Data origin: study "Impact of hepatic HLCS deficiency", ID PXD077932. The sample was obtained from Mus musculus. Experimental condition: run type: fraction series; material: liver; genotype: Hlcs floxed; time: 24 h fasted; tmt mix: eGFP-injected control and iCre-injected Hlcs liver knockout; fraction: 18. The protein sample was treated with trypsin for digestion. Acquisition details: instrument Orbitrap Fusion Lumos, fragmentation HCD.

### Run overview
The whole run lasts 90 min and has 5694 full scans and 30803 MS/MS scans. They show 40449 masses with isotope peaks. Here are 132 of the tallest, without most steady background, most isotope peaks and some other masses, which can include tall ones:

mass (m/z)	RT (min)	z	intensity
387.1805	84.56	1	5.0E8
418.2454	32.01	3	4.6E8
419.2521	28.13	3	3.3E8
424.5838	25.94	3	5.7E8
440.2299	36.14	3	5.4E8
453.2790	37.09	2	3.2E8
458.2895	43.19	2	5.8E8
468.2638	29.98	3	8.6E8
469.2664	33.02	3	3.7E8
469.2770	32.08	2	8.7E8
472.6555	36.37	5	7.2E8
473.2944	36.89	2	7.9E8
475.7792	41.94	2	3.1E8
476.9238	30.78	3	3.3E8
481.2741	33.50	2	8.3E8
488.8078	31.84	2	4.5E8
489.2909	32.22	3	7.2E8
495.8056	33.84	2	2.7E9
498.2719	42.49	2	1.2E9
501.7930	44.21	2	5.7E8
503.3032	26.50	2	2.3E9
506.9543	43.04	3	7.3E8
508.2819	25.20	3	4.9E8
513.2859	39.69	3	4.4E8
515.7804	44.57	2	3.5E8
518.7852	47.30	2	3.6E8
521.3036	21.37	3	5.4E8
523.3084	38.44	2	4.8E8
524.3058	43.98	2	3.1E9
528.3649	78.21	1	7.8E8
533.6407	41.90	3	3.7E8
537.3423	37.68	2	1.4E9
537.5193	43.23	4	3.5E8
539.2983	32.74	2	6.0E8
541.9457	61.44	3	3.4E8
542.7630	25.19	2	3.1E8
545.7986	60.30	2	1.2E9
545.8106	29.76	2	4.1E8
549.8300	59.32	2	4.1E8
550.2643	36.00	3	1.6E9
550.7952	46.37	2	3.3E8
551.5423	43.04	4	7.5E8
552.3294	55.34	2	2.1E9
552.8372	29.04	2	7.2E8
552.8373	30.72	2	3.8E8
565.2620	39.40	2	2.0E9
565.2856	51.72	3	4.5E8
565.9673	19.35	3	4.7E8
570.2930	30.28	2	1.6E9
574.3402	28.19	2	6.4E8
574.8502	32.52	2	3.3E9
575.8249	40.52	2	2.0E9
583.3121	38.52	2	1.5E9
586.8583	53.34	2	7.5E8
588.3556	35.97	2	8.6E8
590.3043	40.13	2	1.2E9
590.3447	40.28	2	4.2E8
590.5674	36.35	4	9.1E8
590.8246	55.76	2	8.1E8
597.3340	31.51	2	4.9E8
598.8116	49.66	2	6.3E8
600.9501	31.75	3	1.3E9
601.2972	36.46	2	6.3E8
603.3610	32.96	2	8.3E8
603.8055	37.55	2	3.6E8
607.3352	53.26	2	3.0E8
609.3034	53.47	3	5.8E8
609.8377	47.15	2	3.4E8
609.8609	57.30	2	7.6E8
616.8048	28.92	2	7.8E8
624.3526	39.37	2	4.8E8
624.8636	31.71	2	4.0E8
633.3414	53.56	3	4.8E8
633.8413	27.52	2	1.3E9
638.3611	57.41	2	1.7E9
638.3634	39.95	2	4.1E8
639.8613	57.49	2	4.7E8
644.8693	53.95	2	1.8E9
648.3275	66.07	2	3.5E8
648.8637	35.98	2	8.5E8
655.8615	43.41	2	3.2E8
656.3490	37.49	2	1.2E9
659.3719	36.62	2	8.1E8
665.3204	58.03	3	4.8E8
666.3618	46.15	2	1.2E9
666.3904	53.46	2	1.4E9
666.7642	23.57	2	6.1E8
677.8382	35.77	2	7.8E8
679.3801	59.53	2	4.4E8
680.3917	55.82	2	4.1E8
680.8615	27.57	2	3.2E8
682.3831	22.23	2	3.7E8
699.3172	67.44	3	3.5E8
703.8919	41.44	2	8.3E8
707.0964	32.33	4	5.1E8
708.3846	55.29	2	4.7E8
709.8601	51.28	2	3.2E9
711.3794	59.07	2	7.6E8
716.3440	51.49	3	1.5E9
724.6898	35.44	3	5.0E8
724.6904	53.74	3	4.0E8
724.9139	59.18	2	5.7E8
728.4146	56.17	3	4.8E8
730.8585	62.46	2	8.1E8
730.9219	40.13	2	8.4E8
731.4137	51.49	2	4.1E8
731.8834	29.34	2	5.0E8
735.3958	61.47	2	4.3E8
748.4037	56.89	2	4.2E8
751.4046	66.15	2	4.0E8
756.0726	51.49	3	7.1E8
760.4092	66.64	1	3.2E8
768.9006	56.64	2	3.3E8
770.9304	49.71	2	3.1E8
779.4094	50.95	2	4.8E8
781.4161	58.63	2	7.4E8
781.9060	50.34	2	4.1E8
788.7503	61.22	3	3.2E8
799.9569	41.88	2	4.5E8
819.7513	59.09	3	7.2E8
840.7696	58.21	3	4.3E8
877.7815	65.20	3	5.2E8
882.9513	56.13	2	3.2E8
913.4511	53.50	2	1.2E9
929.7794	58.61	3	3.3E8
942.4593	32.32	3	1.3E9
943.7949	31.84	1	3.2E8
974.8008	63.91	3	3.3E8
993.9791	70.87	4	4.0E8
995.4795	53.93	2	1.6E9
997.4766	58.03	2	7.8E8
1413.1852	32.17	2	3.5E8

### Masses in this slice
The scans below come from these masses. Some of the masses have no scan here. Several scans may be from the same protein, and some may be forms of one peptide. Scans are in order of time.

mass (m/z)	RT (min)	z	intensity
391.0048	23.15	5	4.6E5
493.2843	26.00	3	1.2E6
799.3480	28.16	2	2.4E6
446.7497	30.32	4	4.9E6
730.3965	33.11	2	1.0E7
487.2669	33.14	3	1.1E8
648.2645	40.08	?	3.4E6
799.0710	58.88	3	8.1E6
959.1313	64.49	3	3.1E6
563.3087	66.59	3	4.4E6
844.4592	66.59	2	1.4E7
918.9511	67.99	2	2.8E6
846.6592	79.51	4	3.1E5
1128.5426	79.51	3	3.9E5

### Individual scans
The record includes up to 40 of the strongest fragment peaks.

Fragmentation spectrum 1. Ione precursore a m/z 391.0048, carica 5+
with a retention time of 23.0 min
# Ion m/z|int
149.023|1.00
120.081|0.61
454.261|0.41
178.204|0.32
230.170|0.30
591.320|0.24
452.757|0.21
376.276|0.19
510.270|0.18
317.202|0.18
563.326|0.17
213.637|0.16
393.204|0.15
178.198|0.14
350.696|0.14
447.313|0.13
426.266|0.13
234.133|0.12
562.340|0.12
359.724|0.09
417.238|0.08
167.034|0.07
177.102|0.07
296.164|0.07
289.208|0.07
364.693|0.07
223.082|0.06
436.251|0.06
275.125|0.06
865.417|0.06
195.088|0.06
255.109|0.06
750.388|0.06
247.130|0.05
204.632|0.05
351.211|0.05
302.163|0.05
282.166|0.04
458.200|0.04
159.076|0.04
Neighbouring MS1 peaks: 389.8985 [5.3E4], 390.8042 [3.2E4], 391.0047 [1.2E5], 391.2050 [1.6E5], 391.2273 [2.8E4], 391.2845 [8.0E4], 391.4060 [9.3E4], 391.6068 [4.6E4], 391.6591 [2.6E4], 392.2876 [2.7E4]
Best candidate: (tmt)-SHHHGFDADRDAK(tmt)
Posterior probability: 99%
Protein: Annexin A13 (Anxa13, Q99JG3)
Annotated peaks:
- 120.08: imm. F
- 195.09: internal HG
- 230.17: cleaved tag
- 247.13: internal HH-CO
- 275.13: internal HH
- 289.21: a1
- 296.16: b3++
- 317.20: b1
- 351.21: y4-NH3++
- 359.72: y4++
- 364.69: b4++
- 376.28: y1
- 393.20: b5++
- 417.24: y5++
- 426.27: a2
- 436.25: b2-H2O
- 447.31: y2
- 452.76: y6++
- 454.26: b2
- 458.20: internal DADR
- 510.27: y7++
- 562.34: y3
- 563.33: a3
- 591.32: b3

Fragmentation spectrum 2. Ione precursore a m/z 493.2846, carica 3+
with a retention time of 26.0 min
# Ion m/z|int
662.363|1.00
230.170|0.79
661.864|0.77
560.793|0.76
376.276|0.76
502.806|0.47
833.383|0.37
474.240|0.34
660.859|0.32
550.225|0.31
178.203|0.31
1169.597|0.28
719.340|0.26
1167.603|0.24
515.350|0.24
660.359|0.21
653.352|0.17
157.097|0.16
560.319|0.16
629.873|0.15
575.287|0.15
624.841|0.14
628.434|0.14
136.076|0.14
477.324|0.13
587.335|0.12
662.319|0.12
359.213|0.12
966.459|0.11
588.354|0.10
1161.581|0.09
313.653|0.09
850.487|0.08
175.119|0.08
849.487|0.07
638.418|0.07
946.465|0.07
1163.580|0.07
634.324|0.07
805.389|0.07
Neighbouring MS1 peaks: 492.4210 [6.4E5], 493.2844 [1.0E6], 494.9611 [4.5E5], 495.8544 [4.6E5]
Best candidate: (tmt)-EDTSGNLRK(tmt)
Posterior probability: 99%
Protein: Annexin A13 (Anxa13, Q99JG3)
Annotated peaks:
- 230.17: cleaved tag
- 359.21: b1
- 376.28: y1
- 474.24: b2
- 502.81: y7++
- 515.35: y2-NH3
- 560.32: y8++
- 575.29: b3
- 628.43: y3-NH3
- 634.32: a4
- 662.32: b4
- 719.34: b5
- 805.39: a6
- 833.38: b6
- 946.47: b7

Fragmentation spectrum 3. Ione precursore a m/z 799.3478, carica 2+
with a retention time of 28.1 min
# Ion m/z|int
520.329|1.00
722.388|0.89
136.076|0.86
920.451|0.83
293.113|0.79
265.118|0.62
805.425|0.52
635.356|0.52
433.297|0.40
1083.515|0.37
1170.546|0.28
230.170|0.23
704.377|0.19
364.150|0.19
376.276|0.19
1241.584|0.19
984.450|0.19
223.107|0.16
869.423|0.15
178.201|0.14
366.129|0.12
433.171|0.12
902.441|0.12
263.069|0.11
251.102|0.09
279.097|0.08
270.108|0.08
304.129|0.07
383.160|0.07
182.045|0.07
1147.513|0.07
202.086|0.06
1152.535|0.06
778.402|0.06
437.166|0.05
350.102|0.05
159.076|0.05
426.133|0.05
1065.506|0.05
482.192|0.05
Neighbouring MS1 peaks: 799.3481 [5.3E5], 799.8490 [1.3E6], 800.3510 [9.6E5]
Best candidate: YEASYDM(ox)SDSGK(tmt)
Posterior probability: 99%
Protein: ATP-dependent 6-phosphofructokinase, platelet type (Pfkp, Q9WUA3)
Annotated peaks:
- 136.08: imm. Y
- 159.08: internal AS
- 223.11: internal SY-CO
- 230.17: cleaved tag
- 251.10: internal SY
- 263.07: internal DM(ox)
- 265.12: a2
- 279.10: internal YD
- 293.11: b2
- 350.10: internal DM(ox)S
- 364.15: b3
- 366.13: internal SYD
- 376.28: y1
- 426.13: internal YDM(ox)
- 433.17: b4-H2O
- 433.30: y2
- 437.17: internal ASYD
- 520.33: y3
- 635.36: y4
- 704.38: y5-H2O
- 722.39: y5
- 805.43: y6-CH4SO
- 869.42: y6
- 920.45: y7-CH4SO
- 984.45: y7
- 1083.52: y8-CH4SO
- 1147.51: y8
- 1170.55: y9-CH4SO
- 1241.58: y10-CH4SO

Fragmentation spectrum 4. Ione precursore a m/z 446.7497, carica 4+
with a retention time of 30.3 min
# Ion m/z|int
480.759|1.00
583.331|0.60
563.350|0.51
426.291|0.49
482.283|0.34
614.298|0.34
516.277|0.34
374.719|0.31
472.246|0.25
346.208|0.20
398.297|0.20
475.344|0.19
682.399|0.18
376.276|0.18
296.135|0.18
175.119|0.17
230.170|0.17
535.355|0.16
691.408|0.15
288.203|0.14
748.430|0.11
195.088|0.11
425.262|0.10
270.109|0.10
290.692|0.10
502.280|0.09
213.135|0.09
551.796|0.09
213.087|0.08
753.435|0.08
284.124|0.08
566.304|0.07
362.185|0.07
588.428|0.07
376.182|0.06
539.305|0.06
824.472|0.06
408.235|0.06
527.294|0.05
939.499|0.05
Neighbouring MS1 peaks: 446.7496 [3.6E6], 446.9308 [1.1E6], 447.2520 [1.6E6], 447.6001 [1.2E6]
Best candidate: (tmt)-PVHQGPDAAVTGHIR
Posterior probability: 99%
Protein: Coatomer subunit beta (Copb1, Q9JIF7)
Annotated peaks:
- 175.12: y1
- 195.09: internal GH
- 213.09: internal PD
- 213.14: y3++
- 230.17: cleaved tag
- 270.11: internal GPD
- 284.12: internal PDA
- 288.20: y2
- 296.14: internal TGH
- 346.21: b4++
- 374.72: b5++
- 398.30: a2
- 408.24: y3-NH3
- 425.26: y3
- 426.29: b2
- 472.25: b7-NH3++
- 480.76: b7++
- 482.28: y4
- 516.28: b8++
- 535.36: a3
- 551.80: b9++
- 563.35: b3
- 566.30: y5-NH3
- 583.33: y5
- 682.40: y6
- 691.41: b4
- 748.43: b5
- 753.44: y7
- 824.47: y8
- 939.50: y9

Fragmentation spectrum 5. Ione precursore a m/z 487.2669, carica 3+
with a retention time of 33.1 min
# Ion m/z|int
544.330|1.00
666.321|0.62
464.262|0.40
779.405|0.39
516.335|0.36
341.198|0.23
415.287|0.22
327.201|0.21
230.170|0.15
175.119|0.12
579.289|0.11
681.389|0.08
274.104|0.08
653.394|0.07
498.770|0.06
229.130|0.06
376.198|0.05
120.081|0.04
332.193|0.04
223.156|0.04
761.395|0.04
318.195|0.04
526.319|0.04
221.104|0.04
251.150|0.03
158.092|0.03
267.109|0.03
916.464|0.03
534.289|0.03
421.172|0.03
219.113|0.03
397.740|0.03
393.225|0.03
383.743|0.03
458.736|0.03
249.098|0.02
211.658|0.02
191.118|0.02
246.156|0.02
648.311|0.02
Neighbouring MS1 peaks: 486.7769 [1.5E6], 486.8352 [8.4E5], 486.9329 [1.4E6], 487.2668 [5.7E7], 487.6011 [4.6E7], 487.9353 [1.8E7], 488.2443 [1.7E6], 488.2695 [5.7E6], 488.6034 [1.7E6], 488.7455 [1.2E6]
Best candidate: K(tmt)GEHLSDAFAR
Posterior probability: 85%
Alternative assignments: (tmt)-KGEHLSDAFAR (15%)
Same sequence; the site is what is uncertain.
Protein: Glutathione S-transferase theta-1 (Gstt1, Q64471)
Annotated peaks (best match):
- 120.08: imm. F
- 158.09: y1-NH3
- 175.12: y1
- 191.12: internal AF-CO
- 219.11: internal AF
- 223.16: internal HL-CO
- 229.13: y2-NH3
- 230.17: cleaved tag
- 246.16: y2
- 249.10: internal EH-H2O
- 251.15: internal HL
- 267.11: internal EH
- 274.10: internal SDA
- 332.19: b4-H2O++
- 341.20: b4++
- 376.20: y3-NH3
- 393.23: y3
- 397.74: b5++
- 415.29: b2
- 421.17: internal SDAF
- 458.74: y8++
- 464.26: y4
- 498.77: b7++
- 516.34: a3
- 526.32: b3-H2O
- 534.29: b8++
- 544.33: b3
- 579.29: y5
- 648.31: y6-H2O
- 653.39: a4
- 666.32: y6
- 681.39: b4
- 761.40: y7-H2O
- 779.41: y7
- 916.46: y8

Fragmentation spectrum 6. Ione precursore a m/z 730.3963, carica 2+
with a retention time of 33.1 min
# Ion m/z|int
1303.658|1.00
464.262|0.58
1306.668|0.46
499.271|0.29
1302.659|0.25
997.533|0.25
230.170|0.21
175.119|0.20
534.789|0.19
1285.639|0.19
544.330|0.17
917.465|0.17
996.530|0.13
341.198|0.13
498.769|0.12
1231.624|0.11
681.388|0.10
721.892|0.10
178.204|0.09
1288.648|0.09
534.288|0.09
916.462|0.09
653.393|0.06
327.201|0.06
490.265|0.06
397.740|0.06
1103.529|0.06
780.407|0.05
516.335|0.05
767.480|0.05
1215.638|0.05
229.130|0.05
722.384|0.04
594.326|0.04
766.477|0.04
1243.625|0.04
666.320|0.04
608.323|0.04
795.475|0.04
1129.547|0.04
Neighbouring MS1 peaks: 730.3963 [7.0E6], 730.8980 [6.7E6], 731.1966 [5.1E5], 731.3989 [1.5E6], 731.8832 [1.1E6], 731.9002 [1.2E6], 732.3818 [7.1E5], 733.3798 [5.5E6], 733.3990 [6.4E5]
Same neutral mass as scan 5, in a different charge state and at about the same time. A modification may sit on another residue here, which would move the fragments between the two sites. The peaks in common include that scan's b4, b5++, b7++, b8++, y1, y4, y6 and y8.
Best candidate: (tmt)-KGEHLSDAFAR
Posterior probability: 75%
Protein: Glutathione S-transferase theta-1 (Gstt1, Q64471), if the peptide is right
Annotated peaks:
- 175.12: y1
- 229.13: y2-NH3
- 230.17: cleaved tag
- 397.74: b5++
- 464.26: y4
- 498.77: b7++
- 516.34: a3
- 534.29: b8++
- 544.33: b3
- 653.39: a4
- 666.32: y6
- 681.39: b4
- 916.46: y8
- 996.53: b7

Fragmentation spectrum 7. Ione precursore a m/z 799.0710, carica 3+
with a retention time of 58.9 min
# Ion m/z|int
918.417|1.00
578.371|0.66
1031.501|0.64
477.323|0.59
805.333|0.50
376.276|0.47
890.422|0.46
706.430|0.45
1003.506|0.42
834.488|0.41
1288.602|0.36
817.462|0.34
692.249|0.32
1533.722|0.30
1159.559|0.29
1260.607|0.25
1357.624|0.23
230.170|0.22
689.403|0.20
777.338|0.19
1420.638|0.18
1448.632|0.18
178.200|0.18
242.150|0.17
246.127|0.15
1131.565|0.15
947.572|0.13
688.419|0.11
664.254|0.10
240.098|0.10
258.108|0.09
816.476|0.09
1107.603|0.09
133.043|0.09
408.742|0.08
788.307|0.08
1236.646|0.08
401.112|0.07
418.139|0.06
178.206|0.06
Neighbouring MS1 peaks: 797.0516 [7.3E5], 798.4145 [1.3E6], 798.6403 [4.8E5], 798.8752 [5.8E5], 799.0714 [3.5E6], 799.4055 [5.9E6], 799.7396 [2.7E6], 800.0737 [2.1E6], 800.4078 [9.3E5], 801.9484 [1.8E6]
Best candidate: MRDC(cam)ELLLQEC(cam)IQQTTK(tmt)
Posterior probability: 99%
Protein: SEC14-like protein 2 (Sec14l2, Q99J08)
Annotated peaks:
- 133.04: imm. C(cam)
- 230.17: cleaved tag
- 240.10: internal QE-H2O
- 242.15: internal LQ
- 258.11: internal QE
- 376.28: y1
- 408.74: y5-H2O++
- 418.14: internal QEC(cam)
- 477.32: y2
- 578.37: y3
- 664.25: a5
- 688.42: y4-H2O
- 689.40: y4-NH3
- 692.25: b5
- 706.43: y4
- 777.34: a6
- 788.31: b6-NH3
- 805.33: b6
- 816.48: y5-H2O
- 817.46: y5-NH3
- 834.49: y5
- 890.42: a7
- 918.42: b7
- 947.57: y6
- 1003.51: a8
- 1031.50: b8
- 1107.60: y7
- 1131.57: a9
- 1159.56: b9
- 1236.65: y8
- 1260.61: a10
- 1288.60: b10
- 1420.64: a11
- 1448.63: b11

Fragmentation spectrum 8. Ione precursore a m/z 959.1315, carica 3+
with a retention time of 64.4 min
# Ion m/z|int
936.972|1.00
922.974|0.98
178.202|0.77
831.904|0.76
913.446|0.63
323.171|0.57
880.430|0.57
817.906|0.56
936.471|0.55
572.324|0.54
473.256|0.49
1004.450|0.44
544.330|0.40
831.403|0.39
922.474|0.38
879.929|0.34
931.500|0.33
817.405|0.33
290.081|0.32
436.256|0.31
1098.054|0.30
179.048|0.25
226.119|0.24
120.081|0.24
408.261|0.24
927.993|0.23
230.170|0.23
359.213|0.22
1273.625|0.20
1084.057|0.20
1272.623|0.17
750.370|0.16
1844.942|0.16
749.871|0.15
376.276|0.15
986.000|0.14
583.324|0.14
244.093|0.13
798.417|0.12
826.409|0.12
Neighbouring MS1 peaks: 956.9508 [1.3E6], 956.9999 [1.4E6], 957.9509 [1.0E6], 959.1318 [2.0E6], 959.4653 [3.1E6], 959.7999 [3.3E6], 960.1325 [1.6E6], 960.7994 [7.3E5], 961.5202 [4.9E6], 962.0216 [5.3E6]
Best candidate: (tmt)-ENVPEDSRPSTGYPLPPQIFNEC(cam)
Posterior probability: 90%
Protein: Adapter Sh3bgrl (Sh3bgrl, Q9JJU8)
Annotated peaks:
- 120.08: imm. F
- 179.05: y1
- 230.17: cleaved tag
- 290.08: y2-H2O
- 323.17: internal PPQ
- 359.21: b1
- 436.26: internal LPPQ
- 473.26: b2
- 544.33: a3
- 572.32: b3
- 583.32: internal PPQIF
- 749.87: b12++
- 750.37: b12++ 13C
- 798.42: b5
- 831.40: b13++
- 831.90: b13++ 13C
- 879.93: b14++
- 880.43: b14++ 13C
- 913.45: b6
- 936.47: b15++
- 936.97: b15++ 13C
- 1004.45: y8

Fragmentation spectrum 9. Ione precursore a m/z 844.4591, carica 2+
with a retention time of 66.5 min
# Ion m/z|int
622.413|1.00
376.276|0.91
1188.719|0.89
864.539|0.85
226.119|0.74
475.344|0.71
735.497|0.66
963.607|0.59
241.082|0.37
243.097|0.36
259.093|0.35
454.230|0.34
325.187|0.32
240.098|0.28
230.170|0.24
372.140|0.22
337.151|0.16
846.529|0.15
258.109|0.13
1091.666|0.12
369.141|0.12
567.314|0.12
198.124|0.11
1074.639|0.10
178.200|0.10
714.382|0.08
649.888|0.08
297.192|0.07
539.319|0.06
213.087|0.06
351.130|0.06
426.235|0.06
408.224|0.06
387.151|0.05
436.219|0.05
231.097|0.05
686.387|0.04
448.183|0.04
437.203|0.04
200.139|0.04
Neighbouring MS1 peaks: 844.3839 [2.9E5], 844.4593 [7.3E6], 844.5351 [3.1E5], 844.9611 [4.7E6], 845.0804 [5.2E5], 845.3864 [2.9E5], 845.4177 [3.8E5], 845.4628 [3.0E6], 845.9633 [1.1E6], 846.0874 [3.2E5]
Best candidate: (ac)-AEEQPQVELFVK(tmt)
Posterior probability: 99%
Protein: Chloride intracellular channel protein 1 (Clic1, Q9Z1Q5)
Annotated peaks:
- 198.12: internal QP-CO
- 226.12: internal QP
- 230.17: cleaved tag
- 231.10: internal EE-CO
- 240.10: internal EQ-H2O
- 241.08: internal EE-H2O
- 243.10: b2
- 258.11: internal EQ
- 259.09: internal EE
- 325.19: internal PQV
- 369.14: internal EEQ-H2O
- 372.14: b3
- 376.28: y1
- 387.15: internal EEQ
- 454.23: internal PQVE
- 475.34: y2
- 567.31: internal PQVEL
- 622.41: y3
- 649.89: y9-H2O++
- 714.38: internal PQVELF
- 735.50: y4
- 846.53: y5-H2O
- 864.54: y5
- 963.61: y6
- 1074.64: y7-NH3
- 1091.67: y7
- 1188.72: y8

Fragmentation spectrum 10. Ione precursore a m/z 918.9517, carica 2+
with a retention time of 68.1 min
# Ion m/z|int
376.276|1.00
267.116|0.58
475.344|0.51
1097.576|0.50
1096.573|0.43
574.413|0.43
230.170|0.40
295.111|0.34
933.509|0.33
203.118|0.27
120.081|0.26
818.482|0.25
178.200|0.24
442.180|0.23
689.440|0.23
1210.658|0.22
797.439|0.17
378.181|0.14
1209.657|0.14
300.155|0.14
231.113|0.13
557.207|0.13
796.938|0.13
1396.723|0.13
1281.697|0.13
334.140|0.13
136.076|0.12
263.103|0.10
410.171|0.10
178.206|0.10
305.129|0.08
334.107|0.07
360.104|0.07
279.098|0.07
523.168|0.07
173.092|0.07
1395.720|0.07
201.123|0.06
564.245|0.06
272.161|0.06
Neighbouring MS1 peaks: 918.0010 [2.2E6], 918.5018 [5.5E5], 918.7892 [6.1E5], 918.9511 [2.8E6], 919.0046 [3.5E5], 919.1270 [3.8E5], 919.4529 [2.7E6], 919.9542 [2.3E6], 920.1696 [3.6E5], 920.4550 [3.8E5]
Best candidate: M(ox)FFDALYDEDVVK(tmt)
Posterior probability: 99%
Protein: Eukaryotic translation initiation factor 4 gamma 1 (Eif4g1, Q6NZJ6)
Annotated peaks:
- 120.08: imm. F
- 136.08: imm. Y
- 230.17: cleaved tag
- 231.11: b2-CH4SO
- 263.10: internal FD
- 267.12: a2
- 279.10: internal YD
- 295.11: b2
- 300.16: internal DAL
- 334.14: internal FDA
- 360.10: internal DED
- 376.28: y1
- 378.18: b3-CH4SO
- 410.17: internal FFD
- 442.18: b3
- 475.34: y2
- 523.17: internal YDED
- 557.21: b4
- 564.25: b5-CH4SO
- 574.41: y3
- 689.44: y4
- 818.48: y5
- 933.51: y6
- 1096.57: y7
- 1097.58: y7 13C
- 1209.66: y8
- 1395.72: y10

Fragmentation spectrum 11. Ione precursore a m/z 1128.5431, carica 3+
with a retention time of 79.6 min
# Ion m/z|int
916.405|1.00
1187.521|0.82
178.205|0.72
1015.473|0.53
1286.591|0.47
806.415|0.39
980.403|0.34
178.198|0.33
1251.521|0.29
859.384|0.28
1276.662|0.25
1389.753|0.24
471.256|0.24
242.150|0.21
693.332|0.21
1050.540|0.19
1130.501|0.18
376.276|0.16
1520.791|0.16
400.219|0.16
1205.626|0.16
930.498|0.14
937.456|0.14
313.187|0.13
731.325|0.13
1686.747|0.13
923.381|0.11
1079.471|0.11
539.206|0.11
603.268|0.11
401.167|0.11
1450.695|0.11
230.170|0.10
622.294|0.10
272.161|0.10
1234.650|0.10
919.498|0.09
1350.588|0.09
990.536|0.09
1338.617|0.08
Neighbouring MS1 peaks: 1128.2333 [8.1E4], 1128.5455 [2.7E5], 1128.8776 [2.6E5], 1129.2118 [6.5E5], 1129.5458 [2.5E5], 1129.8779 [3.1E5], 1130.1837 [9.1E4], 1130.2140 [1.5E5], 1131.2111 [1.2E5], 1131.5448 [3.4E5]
Best candidate: SALQAIGVEAHQAIMIGDDIVGDVGGAQQC(cam)GM(ox)R
Posterior probability: 90%
Protein: Phospholysine phosphohistidine inorganic pyrophosphate phosphatase (Lhpp, Q9D7I5)
Annotated peaks:
- 242.15: internal AIG
- 272.16: b3
- 313.19: internal ALQ
- 400.22: b4
- 401.17: internal IGDD
- 471.26: b5
- 539.21: y4
- 603.27: y5-CH4SO
- 731.33: y6-CH4SO
- 859.38: y8-CH4SO
- 916.41: y9-CH4SO
- 923.38: y8
- 980.40: y9
- 1015.47: y10-CH4SO
- 1079.47: y10
- 1130.50: y11-CH4SO
- 1187.52: y12-CH4SO
- 1205.63: b12
- 1251.52: y12
- 1276.66: b13
- 1286.59: y13-CH4SO
- 1350.59: y13
- 1389.75: b14
- 1520.79: b15
- 1686.75: y17-CH4SO

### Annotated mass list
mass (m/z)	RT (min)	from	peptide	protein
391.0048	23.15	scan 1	(tmt)-SHHHGFDADRDAK(tmt)	Anxa13
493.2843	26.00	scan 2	(tmt)-EDTSGNLRK(tmt)	Anxa13
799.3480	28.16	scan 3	YEASYDM(ox)SDSGK(tmt)	Pfkp
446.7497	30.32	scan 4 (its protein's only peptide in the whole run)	(tmt)-PVHQGPDAAVTGHIR	Copb1 (rests on one peptide)
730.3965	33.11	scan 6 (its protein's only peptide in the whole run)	(tmt)-KGEHLSDAFAR (uncertain)	Gstt1, if the peptide is right (rests on one peptide)
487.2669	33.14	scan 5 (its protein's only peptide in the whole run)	K(tmt)GEHLSDAFAR (site uncertain)	Gstt1 (rests on one peptide)
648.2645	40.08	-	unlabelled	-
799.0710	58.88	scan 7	MRDC(cam)ELLLQEC(cam)IQQTTK(tmt)	Sec14l2
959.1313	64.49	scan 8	(tmt)-ENVPEDSRPSTGYPLPPQIFNEC(cam)	Sh3bgrl
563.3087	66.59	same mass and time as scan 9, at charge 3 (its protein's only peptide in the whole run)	(ac)-AEEQPQVELFVK(tmt)	Clic1 (rests on one peptide)
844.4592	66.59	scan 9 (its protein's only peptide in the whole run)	(ac)-AEEQPQVELFVK(tmt)	Clic1 (rests on one peptide)
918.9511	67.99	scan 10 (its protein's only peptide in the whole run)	M(ox)FFDALYDEDVVK(tmt)	Eif4g1 (rests on one peptide)
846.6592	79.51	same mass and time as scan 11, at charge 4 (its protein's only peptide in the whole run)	SALQAIGVEAHQAIMIGDDIVGDVGGAQQC(cam)GM(ox)R	Lhpp (rests on one peptide)
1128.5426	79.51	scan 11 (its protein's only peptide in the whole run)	SALQAIGVEAHQAIMIGDDIVGDVGGAQQC(cam)GM(ox)R	Lhpp (rests on one peptide)

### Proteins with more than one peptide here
- Scans 1 and 2: 2 peptides of Annexin A13 (Anxa13, Q99JG3). These scans cover residues 10-22 and 143-151 of its 317 residues.